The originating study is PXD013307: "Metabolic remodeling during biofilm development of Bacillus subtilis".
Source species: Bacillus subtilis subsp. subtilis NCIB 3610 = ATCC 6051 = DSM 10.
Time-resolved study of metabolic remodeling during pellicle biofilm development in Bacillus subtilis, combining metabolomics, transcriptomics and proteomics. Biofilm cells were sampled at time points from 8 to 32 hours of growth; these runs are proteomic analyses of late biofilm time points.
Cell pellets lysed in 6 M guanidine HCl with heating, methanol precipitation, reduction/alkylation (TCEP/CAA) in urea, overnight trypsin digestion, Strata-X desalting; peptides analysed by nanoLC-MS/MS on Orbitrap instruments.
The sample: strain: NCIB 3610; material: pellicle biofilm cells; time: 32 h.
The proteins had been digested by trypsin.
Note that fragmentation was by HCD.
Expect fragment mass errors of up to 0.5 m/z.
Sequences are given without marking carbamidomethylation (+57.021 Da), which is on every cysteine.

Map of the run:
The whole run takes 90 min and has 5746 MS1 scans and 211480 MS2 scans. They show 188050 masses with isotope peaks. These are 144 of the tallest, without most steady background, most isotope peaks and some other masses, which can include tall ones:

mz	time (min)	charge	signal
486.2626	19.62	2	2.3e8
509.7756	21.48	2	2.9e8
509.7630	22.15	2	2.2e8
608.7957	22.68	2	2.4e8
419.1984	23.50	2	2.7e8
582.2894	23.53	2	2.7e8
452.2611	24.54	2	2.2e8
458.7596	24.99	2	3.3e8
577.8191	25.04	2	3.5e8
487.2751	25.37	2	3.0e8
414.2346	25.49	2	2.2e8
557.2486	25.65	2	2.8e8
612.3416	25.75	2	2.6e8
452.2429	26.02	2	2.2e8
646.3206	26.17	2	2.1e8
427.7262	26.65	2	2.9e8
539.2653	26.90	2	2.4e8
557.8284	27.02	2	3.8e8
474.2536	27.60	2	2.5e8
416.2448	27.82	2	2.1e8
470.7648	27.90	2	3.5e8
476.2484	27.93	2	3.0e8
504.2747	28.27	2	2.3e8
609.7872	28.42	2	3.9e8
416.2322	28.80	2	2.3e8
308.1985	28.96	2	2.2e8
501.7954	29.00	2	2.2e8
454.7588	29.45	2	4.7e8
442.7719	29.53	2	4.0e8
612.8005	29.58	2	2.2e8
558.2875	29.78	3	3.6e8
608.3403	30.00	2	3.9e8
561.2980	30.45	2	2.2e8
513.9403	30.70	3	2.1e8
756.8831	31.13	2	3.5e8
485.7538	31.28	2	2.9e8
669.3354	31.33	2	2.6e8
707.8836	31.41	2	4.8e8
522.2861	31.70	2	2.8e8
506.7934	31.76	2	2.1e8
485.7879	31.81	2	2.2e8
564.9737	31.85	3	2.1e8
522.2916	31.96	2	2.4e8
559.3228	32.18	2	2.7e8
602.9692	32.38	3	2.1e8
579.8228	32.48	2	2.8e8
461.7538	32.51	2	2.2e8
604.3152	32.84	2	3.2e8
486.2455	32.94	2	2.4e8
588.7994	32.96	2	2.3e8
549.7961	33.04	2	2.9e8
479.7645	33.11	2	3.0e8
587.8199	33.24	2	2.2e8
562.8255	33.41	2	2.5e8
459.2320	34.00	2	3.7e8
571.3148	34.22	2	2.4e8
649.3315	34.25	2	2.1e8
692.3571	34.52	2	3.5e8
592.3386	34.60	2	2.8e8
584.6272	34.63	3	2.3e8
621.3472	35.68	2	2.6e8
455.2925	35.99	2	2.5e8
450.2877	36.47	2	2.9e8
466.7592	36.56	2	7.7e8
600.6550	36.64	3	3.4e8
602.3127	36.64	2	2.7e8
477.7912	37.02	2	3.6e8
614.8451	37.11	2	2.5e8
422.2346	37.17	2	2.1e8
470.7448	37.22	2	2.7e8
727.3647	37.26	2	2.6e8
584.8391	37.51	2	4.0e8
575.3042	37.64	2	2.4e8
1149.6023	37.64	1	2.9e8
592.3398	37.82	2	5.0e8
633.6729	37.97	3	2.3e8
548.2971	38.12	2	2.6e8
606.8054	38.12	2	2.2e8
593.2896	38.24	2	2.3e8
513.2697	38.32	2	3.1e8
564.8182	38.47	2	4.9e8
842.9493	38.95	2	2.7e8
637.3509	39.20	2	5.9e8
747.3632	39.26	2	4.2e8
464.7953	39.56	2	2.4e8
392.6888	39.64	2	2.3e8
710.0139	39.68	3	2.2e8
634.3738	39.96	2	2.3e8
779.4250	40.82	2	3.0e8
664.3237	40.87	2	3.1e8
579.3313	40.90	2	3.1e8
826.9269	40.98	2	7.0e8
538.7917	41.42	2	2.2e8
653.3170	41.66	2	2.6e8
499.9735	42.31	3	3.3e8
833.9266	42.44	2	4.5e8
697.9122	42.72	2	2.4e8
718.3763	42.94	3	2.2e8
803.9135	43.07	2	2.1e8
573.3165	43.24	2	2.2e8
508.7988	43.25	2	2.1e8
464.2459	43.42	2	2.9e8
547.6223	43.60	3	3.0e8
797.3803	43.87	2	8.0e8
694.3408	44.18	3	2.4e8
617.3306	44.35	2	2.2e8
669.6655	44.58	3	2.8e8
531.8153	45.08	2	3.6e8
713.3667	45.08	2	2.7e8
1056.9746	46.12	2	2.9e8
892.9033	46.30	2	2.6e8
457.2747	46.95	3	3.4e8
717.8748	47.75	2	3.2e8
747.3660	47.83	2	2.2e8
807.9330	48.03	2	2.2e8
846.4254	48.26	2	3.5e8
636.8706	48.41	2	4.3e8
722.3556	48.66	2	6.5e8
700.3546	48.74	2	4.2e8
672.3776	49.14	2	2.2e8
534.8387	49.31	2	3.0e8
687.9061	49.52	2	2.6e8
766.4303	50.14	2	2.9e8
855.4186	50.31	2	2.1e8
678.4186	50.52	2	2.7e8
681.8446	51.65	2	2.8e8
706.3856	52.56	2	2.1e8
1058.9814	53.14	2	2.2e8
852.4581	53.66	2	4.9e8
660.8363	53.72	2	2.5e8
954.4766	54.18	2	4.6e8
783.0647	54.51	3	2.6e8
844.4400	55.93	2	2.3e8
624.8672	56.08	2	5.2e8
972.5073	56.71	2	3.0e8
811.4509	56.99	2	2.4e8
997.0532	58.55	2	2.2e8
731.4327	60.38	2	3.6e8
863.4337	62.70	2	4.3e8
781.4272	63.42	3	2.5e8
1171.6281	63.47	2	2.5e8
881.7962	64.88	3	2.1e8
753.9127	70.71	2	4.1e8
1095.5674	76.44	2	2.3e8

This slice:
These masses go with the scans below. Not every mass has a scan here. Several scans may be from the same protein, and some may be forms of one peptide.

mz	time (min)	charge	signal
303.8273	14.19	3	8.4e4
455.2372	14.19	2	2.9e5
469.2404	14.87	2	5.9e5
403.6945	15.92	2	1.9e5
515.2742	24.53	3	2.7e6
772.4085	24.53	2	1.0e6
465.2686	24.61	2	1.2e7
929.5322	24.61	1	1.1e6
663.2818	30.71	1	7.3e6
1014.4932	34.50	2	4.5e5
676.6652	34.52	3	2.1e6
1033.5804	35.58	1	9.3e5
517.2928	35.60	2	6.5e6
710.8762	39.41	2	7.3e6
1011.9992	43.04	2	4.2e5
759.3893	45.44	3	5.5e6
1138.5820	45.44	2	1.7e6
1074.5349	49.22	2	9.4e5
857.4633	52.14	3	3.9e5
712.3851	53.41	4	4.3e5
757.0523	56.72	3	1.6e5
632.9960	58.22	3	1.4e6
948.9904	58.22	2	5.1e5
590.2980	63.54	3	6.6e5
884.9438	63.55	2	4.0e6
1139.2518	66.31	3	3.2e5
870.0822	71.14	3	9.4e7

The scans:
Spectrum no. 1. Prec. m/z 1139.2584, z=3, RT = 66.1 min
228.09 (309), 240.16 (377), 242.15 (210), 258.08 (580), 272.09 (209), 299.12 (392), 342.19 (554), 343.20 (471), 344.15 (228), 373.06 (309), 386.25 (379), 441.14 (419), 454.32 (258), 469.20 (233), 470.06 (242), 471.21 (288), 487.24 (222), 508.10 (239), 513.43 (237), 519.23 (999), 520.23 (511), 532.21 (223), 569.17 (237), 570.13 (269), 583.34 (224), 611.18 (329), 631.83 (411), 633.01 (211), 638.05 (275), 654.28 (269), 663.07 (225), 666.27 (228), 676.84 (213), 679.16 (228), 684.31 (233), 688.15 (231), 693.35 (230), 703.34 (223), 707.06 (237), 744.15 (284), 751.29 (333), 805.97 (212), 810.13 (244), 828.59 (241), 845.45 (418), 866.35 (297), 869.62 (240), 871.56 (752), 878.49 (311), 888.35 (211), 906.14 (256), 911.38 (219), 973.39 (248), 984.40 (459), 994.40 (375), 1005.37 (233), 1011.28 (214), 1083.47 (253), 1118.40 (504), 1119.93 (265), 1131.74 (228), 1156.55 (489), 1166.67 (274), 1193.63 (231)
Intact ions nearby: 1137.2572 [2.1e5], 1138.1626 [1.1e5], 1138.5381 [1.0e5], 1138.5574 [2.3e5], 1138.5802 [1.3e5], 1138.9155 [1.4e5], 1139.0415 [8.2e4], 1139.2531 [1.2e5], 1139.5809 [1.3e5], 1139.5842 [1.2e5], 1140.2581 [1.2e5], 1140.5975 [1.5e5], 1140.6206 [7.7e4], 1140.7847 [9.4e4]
Interpreted peaks: -
Candidates, best first: none found

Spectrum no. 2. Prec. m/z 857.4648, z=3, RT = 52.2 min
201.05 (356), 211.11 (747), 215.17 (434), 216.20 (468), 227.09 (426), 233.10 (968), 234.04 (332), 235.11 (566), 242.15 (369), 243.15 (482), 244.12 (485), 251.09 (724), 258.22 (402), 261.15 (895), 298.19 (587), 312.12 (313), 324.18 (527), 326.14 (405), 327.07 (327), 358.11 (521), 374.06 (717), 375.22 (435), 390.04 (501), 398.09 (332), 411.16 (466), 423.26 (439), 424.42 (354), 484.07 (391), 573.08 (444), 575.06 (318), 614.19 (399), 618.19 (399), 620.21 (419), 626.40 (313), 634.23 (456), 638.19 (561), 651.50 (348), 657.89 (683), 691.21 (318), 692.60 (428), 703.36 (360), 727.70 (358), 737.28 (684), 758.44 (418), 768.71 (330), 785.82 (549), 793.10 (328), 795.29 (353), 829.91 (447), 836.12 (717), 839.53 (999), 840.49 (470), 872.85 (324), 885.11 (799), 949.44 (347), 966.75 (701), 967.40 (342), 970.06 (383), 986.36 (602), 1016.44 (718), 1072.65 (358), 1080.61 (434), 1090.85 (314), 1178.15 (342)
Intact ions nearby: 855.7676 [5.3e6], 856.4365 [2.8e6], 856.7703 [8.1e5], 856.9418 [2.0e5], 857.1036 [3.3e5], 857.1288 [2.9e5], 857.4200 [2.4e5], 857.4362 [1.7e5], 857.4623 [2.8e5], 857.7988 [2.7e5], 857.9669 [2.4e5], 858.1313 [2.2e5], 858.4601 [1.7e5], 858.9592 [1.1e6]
Interpreted peaks: -
Candidates, best first: no confident match

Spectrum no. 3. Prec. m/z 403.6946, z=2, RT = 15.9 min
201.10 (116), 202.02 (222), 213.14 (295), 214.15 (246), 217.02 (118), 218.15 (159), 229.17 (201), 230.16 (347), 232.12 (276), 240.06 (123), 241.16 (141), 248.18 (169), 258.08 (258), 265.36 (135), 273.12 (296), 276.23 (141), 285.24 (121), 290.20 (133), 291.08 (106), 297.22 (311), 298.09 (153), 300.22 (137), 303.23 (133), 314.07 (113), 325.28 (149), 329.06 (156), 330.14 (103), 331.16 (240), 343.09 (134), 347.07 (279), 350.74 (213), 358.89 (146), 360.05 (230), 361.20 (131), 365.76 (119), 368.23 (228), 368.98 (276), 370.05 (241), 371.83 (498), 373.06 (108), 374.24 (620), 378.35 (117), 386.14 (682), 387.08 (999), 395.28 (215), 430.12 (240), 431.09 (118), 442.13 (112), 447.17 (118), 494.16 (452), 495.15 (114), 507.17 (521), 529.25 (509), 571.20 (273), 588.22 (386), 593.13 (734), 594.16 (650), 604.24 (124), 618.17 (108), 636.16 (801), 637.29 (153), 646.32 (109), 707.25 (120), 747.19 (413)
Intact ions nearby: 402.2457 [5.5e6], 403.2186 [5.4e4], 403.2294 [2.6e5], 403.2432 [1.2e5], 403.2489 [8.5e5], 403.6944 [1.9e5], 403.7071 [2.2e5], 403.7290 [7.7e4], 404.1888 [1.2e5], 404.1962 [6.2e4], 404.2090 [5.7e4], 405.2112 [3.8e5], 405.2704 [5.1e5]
Interpreted peaks:
- y2, 232.12
- y5²⁺, 297.22
- y3, 347.07
- b5-H2O, 442.13
- y4, 494.16
- y4 iso1, 495.15
- y5, 593.13
Candidates, best first:
1) GGVVM[+15.9949]DGR - 90%

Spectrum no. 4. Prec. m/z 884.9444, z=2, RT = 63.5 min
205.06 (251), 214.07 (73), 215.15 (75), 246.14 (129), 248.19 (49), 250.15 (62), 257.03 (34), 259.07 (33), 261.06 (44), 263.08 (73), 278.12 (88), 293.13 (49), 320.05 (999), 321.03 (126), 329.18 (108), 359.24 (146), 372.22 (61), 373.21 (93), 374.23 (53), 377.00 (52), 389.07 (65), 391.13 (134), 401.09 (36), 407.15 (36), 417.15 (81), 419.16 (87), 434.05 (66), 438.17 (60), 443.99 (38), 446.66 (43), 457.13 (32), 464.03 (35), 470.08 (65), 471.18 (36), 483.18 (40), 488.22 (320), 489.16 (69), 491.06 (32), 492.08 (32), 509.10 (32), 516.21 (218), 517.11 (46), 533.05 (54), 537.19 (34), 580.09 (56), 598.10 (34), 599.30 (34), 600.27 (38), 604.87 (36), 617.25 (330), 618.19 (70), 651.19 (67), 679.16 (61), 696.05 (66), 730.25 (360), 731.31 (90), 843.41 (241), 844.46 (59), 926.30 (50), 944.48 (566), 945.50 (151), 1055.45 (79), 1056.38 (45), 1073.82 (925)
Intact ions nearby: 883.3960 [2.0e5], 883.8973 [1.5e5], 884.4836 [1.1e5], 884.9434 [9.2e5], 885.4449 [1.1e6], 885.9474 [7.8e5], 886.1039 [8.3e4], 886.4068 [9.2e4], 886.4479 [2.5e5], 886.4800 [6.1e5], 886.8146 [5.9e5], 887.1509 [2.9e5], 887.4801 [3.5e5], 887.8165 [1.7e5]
Interpreted peaks:
- b2, 205.06
- y2, 246.14
- b3, 320.05
- y3, 359.24
- a4, 391.13
- b4-H2O, 401.09
- b4, 419.16
- y4, 488.22
- y4 iso1, 489.16
- b5-NH3, 516.21
- b5-NH3 iso1, 517.11
- y9²⁺, 537.19
- y5-NH3, 600.27
- y5, 617.25
- y5 iso1, 618.19
- b6-NH3, 679.16
- y6, 730.25
- y6 iso1, 731.31
- y7, 843.41
- y7 iso1, 844.46
- b8, 926.30
- y8, 944.48
- y8 iso1, 945.50
- y9-H2O, 1055.45
- y9-H2O iso1, 1056.38
Candidates, best first:
1) GFDVNYETLIEEIAR - 99%

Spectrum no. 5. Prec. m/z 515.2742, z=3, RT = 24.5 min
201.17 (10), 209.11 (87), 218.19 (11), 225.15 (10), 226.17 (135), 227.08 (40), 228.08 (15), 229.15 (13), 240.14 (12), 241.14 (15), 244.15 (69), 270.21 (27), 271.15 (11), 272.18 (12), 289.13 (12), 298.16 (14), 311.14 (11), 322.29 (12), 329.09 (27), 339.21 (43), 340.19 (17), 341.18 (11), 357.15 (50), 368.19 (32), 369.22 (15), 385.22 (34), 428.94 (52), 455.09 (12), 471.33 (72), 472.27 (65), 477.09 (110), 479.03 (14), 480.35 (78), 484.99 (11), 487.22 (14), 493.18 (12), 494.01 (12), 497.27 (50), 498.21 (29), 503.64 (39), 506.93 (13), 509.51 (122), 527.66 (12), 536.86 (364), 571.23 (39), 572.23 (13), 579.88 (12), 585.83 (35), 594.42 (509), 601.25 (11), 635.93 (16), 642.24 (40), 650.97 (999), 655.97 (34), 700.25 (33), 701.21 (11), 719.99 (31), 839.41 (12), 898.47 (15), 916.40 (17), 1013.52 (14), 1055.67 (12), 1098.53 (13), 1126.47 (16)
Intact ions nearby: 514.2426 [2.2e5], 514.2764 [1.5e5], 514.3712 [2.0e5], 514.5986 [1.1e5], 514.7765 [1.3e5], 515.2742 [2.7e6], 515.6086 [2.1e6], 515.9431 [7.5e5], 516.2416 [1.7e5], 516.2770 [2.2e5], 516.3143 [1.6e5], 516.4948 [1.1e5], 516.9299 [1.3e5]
Interpreted peaks:
- b2-H2O, 226.17
- b2, 244.15
- y2-H2O, 270.21
- a3, 329.09
- b3-H2O, 339.21
- b3, 357.15
- y3-NH3, 368.19
- y3, 385.22
- y7²⁺, 428.94
- y12³⁺, 477.09
- precursor-H2O³⁺, 509.51
- y9²⁺ or b9²⁺, 536.86
- y10²⁺, 594.42
- y11²⁺, 650.97
- y6, 700.25
- y6 iso1, 701.21
Candidates, best first:
1) DKLDSEREVSPLR - 99%

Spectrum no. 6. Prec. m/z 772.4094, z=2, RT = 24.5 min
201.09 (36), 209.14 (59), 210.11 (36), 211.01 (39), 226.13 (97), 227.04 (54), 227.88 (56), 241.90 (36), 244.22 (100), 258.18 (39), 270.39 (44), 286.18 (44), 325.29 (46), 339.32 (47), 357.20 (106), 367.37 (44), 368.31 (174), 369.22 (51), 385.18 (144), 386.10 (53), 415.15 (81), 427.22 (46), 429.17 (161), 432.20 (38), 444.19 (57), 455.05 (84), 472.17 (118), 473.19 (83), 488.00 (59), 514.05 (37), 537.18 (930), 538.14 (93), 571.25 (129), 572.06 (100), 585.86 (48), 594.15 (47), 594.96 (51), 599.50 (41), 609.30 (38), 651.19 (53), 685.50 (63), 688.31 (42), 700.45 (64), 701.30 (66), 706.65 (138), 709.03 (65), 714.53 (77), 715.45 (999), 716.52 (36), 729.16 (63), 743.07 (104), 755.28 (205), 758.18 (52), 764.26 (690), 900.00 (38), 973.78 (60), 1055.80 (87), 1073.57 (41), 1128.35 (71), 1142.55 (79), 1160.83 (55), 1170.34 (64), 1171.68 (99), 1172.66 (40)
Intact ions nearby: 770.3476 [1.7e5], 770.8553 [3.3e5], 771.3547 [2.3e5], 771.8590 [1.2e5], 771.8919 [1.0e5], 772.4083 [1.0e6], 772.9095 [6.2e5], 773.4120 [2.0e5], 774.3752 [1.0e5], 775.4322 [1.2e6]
Same neutral mass as scan 5, in a different charge state and at about the same time. The peaks in common include that scan's b2, b3, y3, y6 and y7²⁺.
Interpreted peaks:
- b2-H2O, 226.13
- b2, 244.22
- b3, 357.20
- y3, 385.18
- y3 iso1, 386.10
- y7²⁺, 429.17
- a4, 444.19
- b4-NH3 or y4-NH3, 455.05
- b4 or y4, 472.17
- y9²⁺ or b9²⁺, 537.18
- y5, 571.25
- b6, 688.31
- y6, 700.45
- precursor-NH3²⁺, 764.26
- b10-NH3, 1142.55
Candidates, best first:
1) DKLDSEREVSPLR - 99%

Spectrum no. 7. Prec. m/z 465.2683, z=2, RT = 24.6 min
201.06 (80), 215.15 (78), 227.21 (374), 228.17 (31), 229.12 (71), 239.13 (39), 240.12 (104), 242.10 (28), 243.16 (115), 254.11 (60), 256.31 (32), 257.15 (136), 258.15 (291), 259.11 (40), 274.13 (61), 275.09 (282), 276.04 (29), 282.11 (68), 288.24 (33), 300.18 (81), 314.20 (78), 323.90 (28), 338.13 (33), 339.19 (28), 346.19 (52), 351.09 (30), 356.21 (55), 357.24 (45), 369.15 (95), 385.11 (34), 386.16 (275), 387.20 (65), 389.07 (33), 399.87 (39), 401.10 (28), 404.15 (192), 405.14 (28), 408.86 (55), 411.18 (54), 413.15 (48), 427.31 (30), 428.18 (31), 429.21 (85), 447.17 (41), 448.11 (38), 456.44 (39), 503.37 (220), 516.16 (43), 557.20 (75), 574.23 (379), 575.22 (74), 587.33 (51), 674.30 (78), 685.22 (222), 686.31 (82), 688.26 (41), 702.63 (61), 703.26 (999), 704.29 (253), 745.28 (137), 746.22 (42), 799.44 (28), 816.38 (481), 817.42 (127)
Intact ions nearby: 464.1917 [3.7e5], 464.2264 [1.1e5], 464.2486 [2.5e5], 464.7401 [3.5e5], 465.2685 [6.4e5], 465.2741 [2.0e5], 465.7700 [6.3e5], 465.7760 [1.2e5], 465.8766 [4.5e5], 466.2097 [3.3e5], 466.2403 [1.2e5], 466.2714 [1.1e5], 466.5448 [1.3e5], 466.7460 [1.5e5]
Interpreted peaks:
- b2, 227.21
- y4-H2O²⁺, 243.16
- y2-H2O, 257.15
- y2-NH3, 258.15
- y2, 275.09
- b3-H2O, 338.13
- b3, 356.21
- y3-H2O, 386.16
- y3, 404.15
- y3 iso1, 405.14
- b4, 427.31
- y4, 503.37
- y5-NH3, 557.20
- y5, 574.23
- y5 iso1, 575.22
- y6-H2O, 685.22
- y6, 703.26
- y6 iso1, 704.29
- y7, 816.38
- y7 iso1, 817.42
Candidates, best first:
1) ILEAVEQK - 99%

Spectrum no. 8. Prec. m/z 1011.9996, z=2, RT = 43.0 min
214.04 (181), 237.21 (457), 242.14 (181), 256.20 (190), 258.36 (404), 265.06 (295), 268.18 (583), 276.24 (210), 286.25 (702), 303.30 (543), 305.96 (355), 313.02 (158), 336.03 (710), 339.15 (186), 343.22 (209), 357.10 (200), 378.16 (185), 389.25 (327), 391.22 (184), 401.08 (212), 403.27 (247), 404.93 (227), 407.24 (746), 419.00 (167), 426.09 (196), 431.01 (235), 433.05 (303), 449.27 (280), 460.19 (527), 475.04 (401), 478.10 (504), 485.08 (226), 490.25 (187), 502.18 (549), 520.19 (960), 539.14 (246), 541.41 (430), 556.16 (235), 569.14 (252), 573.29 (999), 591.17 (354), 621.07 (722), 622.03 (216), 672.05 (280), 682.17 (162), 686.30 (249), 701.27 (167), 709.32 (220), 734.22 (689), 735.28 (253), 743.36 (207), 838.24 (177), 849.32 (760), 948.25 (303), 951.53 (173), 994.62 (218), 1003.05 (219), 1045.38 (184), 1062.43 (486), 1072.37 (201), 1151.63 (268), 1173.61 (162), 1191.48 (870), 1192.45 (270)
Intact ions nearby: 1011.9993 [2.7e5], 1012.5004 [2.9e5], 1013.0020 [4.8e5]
Interpreted peaks:
- b3-H2O, 268.18
- y2, 276.24
- b3, 286.25
- y3, 404.93
- b4-H2O, 431.01
- b4, 449.27
- y4 or b5, 520.19
- b6-H2O, 573.29
- b6, 591.17
- y5, 621.07
- y5 iso1, 622.03
- b7-H2O, 686.30
- y6, 734.22
- y6 iso1, 735.28
- y7, 849.32
- y8, 948.25
- precursor-H2O²⁺, 1003.05
- y9-NH3, 1045.38
- y9, 1062.43
- y10, 1191.48
- y10 iso1, 1192.45
Candidates, best first:
1) AITYAALQENVDLTDEEK - 99%

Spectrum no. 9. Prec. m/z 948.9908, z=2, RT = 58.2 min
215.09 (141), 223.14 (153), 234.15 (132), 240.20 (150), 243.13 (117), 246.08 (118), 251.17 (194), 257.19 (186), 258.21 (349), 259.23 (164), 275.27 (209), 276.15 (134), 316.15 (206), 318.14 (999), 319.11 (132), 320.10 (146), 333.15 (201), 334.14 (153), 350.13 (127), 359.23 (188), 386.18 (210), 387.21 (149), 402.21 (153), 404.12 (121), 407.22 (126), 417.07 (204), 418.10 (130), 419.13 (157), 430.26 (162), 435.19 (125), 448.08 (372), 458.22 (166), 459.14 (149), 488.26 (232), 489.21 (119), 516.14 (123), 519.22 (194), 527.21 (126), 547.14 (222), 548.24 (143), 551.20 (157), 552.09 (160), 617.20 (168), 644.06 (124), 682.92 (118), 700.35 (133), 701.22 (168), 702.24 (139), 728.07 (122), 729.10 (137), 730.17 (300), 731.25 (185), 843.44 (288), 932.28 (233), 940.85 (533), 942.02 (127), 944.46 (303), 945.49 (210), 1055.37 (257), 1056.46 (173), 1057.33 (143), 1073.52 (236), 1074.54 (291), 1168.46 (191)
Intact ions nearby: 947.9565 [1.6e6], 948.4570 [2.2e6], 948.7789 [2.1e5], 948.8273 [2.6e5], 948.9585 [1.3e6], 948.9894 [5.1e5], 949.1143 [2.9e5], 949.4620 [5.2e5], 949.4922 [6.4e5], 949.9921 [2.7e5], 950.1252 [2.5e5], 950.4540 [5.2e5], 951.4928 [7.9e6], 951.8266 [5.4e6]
Against scan 4, the neutral mass is about 128.09 Da heavier. The peaks in common include that scan's y2, y3, y4, y5, y6, y7 and y8. Moved by the same mass: scan 4's b2 to 333.15 (b3 here), b3 to 448.08 (b4 here), b4 to 547.14 (b5 here).
Interpreted peaks:
- y2, 246.08
- b3-NH3, 316.15
- b3, 333.15
- y3, 359.23
- b4, 448.08
- y4, 488.26
- a5, 519.22
- b5, 547.14
- y5, 617.20
- y6, 730.17
- y6 iso1, 731.25
- y7, 843.44
- precursor-NH3²⁺, 940.85
- y8, 944.46
- y8 iso1, 945.49
- y9, 1073.52
Candidates, best first:
1) KGFDVNYETLIEEIAR - 99%

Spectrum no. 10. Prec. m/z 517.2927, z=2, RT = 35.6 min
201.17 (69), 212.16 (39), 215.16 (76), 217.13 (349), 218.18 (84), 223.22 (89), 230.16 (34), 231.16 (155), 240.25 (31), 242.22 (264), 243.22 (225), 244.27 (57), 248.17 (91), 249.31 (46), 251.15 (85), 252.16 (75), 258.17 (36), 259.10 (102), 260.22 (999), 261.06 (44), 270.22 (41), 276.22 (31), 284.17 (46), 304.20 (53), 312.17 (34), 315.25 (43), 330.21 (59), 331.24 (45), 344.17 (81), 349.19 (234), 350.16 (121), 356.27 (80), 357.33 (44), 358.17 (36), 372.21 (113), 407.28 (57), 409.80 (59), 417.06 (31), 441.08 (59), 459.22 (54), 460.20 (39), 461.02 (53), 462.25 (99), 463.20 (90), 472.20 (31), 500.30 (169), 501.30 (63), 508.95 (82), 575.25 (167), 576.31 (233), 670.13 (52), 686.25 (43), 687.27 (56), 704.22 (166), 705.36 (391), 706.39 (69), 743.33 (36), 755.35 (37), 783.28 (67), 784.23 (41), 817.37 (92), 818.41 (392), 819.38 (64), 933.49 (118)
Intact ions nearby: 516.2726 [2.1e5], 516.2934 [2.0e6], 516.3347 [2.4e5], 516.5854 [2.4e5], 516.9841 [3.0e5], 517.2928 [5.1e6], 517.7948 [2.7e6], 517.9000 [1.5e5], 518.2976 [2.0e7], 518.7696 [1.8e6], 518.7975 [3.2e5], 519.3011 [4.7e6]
Interpreted peaks:
- b2, 217.13
- y2-H2O, 230.16
- y2-NH3, 231.16
- y2, 248.17
- b3-H2O, 312.17
- b3, 330.21
- y3, 349.19
- b4-H2O, 441.08
- b4, 459.22
- y4, 462.25
- y5, 575.25
- y6-NH3, 687.27
- y6, 704.22
- y7, 817.37
Candidates, best first:
1) TDIELITTK - 99%

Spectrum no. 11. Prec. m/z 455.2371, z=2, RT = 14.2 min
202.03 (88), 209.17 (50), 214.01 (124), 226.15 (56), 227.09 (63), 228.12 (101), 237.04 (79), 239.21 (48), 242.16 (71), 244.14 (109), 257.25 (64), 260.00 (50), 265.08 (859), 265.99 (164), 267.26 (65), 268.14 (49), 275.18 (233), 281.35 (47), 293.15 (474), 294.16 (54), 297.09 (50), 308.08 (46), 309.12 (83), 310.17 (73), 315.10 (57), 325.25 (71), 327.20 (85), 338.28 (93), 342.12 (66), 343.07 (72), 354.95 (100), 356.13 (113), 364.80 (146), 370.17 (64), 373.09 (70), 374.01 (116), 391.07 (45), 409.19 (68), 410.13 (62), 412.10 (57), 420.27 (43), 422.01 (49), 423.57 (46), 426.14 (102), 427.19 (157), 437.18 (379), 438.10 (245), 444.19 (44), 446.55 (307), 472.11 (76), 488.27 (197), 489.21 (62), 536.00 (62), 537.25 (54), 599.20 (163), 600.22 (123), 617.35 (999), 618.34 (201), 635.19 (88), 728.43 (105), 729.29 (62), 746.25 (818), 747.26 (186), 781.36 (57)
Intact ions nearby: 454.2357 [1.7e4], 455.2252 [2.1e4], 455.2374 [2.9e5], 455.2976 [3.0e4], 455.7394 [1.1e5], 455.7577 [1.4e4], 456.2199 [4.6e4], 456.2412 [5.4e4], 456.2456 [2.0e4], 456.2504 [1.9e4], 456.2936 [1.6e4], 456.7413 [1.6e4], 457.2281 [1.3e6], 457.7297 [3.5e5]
Interpreted peaks:
- y2-H2O, 257.25
- a2, 265.08
- y2, 275.18
- b2, 293.15
- y5²⁺, 309.12
- precursor-H2O²⁺, 446.55
- y4, 488.27
- y4 iso1, 489.21
- y5, 617.35
- y5 iso1, 618.34
- b5, 635.19
- y6, 746.25
- y6 iso1, 747.26
Candidates, best first:
1) YEENVKK - 99%

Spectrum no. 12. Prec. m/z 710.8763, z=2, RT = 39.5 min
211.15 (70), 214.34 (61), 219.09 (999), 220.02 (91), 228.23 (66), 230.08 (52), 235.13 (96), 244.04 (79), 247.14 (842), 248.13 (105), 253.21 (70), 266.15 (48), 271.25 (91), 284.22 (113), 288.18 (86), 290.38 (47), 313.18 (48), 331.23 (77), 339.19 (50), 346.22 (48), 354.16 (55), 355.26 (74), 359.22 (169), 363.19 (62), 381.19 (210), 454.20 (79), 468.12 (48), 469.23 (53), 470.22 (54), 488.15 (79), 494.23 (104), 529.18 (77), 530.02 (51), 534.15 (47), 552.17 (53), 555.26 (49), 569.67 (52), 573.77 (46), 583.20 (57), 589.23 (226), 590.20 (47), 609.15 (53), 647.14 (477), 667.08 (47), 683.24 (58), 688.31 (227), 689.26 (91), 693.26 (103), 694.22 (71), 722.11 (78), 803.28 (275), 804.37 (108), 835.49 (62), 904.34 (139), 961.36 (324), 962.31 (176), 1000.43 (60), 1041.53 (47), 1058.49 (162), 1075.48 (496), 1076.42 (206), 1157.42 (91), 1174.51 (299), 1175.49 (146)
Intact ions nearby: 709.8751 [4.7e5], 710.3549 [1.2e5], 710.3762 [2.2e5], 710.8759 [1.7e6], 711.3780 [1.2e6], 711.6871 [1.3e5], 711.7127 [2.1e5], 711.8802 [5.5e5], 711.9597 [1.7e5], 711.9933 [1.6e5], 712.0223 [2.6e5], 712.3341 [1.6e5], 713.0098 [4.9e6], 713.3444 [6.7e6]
Interpreted peaks:
- a2, 219.09
- b2-NH3, 230.08
- b2, 247.14
- y2, 288.18
- b3, 346.22
- y3, 359.22
- y4-H2O, 470.22
- y4, 488.15
- y5, 589.23
- y6, 688.31
- y6 iso1, 689.26
- y7, 803.28
- y7 iso1, 804.37
- y8, 904.34
- y9, 961.36
- y9 iso1, 962.31
- y10-NH3, 1058.49
- y10, 1075.48
- y10 iso1, 1076.42
- y11-NH3, 1157.42
- y11, 1174.51
- y11 iso1, 1175.49
Candidates, best first:
1) VFVNGTDVTEAIR - 99%

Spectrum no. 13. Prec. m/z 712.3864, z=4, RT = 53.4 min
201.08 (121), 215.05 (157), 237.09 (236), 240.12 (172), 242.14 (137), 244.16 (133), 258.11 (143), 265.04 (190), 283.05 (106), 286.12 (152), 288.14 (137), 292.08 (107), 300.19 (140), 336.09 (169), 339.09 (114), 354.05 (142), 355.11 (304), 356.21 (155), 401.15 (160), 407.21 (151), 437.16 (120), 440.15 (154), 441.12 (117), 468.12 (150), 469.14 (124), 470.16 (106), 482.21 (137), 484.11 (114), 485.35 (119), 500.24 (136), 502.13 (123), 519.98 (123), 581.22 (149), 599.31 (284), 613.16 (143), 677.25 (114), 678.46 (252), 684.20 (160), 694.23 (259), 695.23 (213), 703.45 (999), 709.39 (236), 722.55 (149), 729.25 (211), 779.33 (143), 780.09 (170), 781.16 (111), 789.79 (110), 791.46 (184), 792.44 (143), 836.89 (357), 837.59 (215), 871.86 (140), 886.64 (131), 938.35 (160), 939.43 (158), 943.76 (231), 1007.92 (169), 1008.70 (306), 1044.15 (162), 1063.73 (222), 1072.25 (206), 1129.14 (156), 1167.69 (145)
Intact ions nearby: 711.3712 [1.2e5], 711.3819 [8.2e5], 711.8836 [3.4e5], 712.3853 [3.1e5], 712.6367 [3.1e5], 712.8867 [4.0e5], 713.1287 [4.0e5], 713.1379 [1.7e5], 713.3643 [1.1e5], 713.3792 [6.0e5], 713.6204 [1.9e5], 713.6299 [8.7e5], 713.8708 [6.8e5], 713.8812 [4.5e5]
Interpreted peaks:
- a3, 258.11
- b3, 286.12
- y13²⁺, 779.33
- y14²⁺, 836.89
- y15²⁺, 886.64
- y16²⁺, 943.76
- y17²⁺, 1007.92
- y18²⁺, 1072.25
Candidates, best first:
1) AITYAALQENVDLTDEEKLAELLKR - 99%

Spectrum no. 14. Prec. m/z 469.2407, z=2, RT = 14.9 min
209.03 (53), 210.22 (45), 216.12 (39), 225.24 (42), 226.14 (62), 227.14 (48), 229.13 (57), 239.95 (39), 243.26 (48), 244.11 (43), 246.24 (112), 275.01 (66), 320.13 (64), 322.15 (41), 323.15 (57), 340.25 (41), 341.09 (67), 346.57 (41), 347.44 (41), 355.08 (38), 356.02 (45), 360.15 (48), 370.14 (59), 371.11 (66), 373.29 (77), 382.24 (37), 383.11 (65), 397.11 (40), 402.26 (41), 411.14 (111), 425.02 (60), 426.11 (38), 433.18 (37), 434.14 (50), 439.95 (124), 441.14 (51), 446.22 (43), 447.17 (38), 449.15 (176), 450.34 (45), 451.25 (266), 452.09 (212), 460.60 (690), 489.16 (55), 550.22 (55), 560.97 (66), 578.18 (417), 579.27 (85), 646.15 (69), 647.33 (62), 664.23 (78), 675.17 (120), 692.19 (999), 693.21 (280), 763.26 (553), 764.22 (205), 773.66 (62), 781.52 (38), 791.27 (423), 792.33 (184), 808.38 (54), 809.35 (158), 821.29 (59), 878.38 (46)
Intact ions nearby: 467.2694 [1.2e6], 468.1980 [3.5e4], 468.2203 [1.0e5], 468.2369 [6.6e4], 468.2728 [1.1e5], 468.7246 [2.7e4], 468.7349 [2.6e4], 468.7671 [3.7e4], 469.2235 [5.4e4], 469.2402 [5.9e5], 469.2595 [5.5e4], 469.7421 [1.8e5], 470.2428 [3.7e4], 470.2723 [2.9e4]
Interpreted peaks:
- y2-NH3, 229.13
- y2, 246.24
- b2, 320.13
- y3, 360.15
- b3, 449.15
- b3 iso1, 450.34
- precursor-H2O²⁺, 460.60
- y4, 489.16
- a4, 550.22
- b4, 578.18
- b4 iso1, 579.27
- a5, 664.23
- b5-NH3, 675.17
- b5, 692.19
- b5 iso1, 693.21
- a6 or y6-H2O, 763.26
- b6, 791.27
- b6 iso1, 792.33
Candidates, best first:
1) RYEENVK - 98%

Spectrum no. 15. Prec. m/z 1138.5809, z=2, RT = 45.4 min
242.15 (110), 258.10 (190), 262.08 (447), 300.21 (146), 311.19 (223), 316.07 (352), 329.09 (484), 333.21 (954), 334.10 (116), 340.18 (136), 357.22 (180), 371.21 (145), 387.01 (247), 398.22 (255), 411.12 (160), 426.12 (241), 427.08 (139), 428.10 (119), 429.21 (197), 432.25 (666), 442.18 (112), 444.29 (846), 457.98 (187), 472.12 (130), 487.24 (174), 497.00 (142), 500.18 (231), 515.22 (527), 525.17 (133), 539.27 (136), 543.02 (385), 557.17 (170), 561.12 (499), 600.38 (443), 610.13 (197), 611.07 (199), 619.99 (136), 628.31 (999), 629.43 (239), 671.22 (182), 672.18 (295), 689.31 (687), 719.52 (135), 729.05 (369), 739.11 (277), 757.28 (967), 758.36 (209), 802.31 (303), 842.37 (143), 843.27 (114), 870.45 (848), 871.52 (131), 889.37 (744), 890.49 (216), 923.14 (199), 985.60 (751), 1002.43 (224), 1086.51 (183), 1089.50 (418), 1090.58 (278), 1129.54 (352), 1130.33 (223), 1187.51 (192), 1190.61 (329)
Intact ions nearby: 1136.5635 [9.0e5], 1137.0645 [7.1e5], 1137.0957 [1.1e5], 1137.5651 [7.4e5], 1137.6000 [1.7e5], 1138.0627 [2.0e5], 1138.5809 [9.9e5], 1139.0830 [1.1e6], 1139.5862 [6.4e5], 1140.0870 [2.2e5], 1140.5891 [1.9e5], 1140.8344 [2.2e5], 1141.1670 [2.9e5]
Interpreted peaks:
- y2, 262.08
- b3-H2O, 311.19
- b3, 329.09
- y3, 333.21
- b4-H2O, 426.12
- y4, 432.25
- b4, 444.29
- a5, 487.24
- b5, 515.22
- y5, 561.12
- b6, 628.31
- b6 iso1, 629.43
- y6-H2O, 671.22
- y6, 689.31
- b7, 757.28
- b7 iso1, 758.36
- y7, 802.31
- a8, 842.37
- b8, 870.45
- b8 iso1, 871.52
- y8, 889.37
- y8 iso1, 890.49
- b17²⁺, 923.14
- b9, 985.60
- y9, 1002.43
- b10, 1086.51
- y10, 1089.50
- y10 iso1, 1090.58
- precursor-H2O²⁺, 1129.54
- b11, 1187.51
- y11, 1190.61
Candidates, best first:
1) KAEDALEIDTTSLSIQEVADK - 99%

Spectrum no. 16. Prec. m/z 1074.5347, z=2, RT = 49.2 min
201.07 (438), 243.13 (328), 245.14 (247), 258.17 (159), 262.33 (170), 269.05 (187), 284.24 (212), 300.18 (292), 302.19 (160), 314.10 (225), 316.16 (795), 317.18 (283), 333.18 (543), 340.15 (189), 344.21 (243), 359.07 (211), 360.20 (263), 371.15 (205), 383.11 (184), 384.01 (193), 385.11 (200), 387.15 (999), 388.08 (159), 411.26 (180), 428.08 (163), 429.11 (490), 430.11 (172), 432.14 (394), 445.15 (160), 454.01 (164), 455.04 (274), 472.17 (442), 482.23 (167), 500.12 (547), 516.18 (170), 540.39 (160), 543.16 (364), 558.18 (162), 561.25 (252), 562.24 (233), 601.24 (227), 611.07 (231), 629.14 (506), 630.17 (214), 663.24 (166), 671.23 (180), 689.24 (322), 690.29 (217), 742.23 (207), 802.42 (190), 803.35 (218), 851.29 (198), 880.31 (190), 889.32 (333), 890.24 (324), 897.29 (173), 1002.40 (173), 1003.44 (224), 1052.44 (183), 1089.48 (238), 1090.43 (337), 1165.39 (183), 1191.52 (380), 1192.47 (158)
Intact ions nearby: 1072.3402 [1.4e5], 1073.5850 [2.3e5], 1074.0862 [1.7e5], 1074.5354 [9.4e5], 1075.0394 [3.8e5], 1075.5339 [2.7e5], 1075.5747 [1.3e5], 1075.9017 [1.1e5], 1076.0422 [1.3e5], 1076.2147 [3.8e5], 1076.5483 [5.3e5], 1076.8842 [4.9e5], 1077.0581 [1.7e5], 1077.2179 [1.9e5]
Against scan 15, the neutral mass is about 128.09 Da lighter. The peaks in common include scan 15's y3, y4, y5, y6, y7, y8, y9 and y10. Moved by the same mass: that scan's b3 to 201.07 (b2 here), b4 to 316.16 (b3 here), b5 to 387.15 (b4 here), b6 to 500.12 (b5 here), b7 to 629.14 (b6 here).
Interpreted peaks:
- b2, 201.07
- b3, 316.16
- y3, 333.18
- a4, 359.07
- b4, 387.15
- b4 iso1, 388.08
- y4, 432.14
- a5, 472.17
- b5, 500.12
- y5-H2O, 543.16
- y5, 561.25
- a6, 601.24
- b6, 629.14
- b6 iso1, 630.17
- y6-H2O, 671.23
- y6, 689.24
- b7, 742.23
- y7, 802.42
- y8, 889.32
- y9, 1002.40
- y10, 1089.48
Candidates, best first:
1) AEDALEIDTTSLSIQEVADK - 99%

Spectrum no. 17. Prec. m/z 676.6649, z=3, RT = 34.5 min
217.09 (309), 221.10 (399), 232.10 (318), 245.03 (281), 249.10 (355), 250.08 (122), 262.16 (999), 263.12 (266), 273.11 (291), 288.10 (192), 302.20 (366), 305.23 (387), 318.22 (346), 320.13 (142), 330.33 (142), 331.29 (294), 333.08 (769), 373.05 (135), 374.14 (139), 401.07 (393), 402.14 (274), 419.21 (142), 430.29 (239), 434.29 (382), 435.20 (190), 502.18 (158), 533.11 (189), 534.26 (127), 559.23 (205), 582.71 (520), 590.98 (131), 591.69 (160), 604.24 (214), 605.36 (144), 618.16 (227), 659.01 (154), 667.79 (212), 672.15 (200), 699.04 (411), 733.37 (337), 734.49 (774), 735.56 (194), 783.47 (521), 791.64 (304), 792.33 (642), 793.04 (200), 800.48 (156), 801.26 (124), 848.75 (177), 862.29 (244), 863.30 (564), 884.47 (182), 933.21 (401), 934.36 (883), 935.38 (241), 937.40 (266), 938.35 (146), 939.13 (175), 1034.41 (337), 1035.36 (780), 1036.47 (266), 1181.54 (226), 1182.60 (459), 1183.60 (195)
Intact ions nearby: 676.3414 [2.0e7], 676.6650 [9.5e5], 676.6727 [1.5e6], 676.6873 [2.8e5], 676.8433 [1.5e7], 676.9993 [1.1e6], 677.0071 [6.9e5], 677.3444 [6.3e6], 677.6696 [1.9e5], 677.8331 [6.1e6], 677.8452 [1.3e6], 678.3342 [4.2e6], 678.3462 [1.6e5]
Interpreted peaks:
- y2, 288.10
- b3 or y7²⁺, 374.14
- y3, 401.07
- y5, 559.23
- y12²⁺, 590.98
- y16²⁺, 792.33
- y8-H2O, 800.48
Candidates, best first:
1) IIFACDAGMGSSAMGASILR - 98%

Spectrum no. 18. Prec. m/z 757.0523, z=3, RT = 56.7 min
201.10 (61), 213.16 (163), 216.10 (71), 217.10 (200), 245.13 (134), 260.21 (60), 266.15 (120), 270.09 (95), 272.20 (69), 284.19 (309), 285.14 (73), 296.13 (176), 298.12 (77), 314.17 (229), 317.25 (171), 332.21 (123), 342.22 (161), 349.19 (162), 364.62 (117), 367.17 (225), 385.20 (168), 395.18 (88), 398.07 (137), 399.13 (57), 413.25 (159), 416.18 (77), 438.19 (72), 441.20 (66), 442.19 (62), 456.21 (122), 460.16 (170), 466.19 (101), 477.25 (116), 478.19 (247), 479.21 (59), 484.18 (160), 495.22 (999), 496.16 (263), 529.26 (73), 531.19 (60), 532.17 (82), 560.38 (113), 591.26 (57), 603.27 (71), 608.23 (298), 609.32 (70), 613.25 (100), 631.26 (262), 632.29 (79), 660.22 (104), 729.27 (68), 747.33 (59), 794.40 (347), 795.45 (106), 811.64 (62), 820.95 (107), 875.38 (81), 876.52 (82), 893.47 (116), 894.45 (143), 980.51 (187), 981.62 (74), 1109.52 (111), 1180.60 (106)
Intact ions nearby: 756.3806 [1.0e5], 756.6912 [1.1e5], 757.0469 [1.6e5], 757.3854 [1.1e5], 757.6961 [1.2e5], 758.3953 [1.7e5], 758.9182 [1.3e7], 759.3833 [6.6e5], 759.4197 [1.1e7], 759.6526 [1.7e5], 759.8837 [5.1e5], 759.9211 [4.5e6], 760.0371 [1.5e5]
Interpreted peaks: -
Candidates, best first: none found

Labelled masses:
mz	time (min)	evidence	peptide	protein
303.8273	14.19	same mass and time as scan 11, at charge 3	YEENVKK	cmk
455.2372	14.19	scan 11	YEENVKK	cmk
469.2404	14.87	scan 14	RYEENVK	cmk
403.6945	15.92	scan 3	GGVVM[+15.9949]DGR	cmk
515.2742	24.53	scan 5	DKLDSEREVSPLR	cmk
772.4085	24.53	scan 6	DKLDSEREVSPLR	cmk
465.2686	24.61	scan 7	ILEAVEQK	cmk
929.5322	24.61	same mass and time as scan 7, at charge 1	ILEAVEQK	cmk
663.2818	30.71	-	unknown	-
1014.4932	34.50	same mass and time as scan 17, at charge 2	IIFACDAGMGSSAMGASILR	mtlA
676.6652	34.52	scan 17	IIFACDAGMGSSAMGASILR	mtlA
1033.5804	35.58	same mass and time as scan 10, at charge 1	TDIELITTK	cmk
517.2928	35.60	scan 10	TDIELITTK	cmk
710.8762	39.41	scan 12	VFVNGTDVTEAIR	cmk
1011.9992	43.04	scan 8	AITYAALQENVDLTDEEK	cmk
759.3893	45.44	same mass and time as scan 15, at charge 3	KAEDALEIDTTSLSIQEVADK	cmk
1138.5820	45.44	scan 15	KAEDALEIDTTSLSIQEVADK	cmk
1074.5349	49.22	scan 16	AEDALEIDTTSLSIQEVADK	cmk
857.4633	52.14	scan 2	unknown	-
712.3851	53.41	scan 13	AITYAALQENVDLTDEEKLAELLKR	cmk
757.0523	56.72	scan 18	unknown	-
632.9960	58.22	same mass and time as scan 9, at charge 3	KGFDVNYETLIEEIAR	cmk
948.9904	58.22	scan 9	KGFDVNYETLIEEIAR	cmk
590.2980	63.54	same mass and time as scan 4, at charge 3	GFDVNYETLIEEIAR	cmk
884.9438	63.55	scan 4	GFDVNYETLIEEIAR	cmk
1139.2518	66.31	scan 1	unknown	-
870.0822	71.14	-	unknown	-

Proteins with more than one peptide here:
- Scans 3, 4, 5, 6, 7, 8, 9, 10, 11, 12, 13, 14, 15 and 16: 13 peptides of Cytidylate kinase (cmk, P38493). These scans cover residues 41-74, 79-91, 123-130, 157-179 and 181-222 of its 224 residues.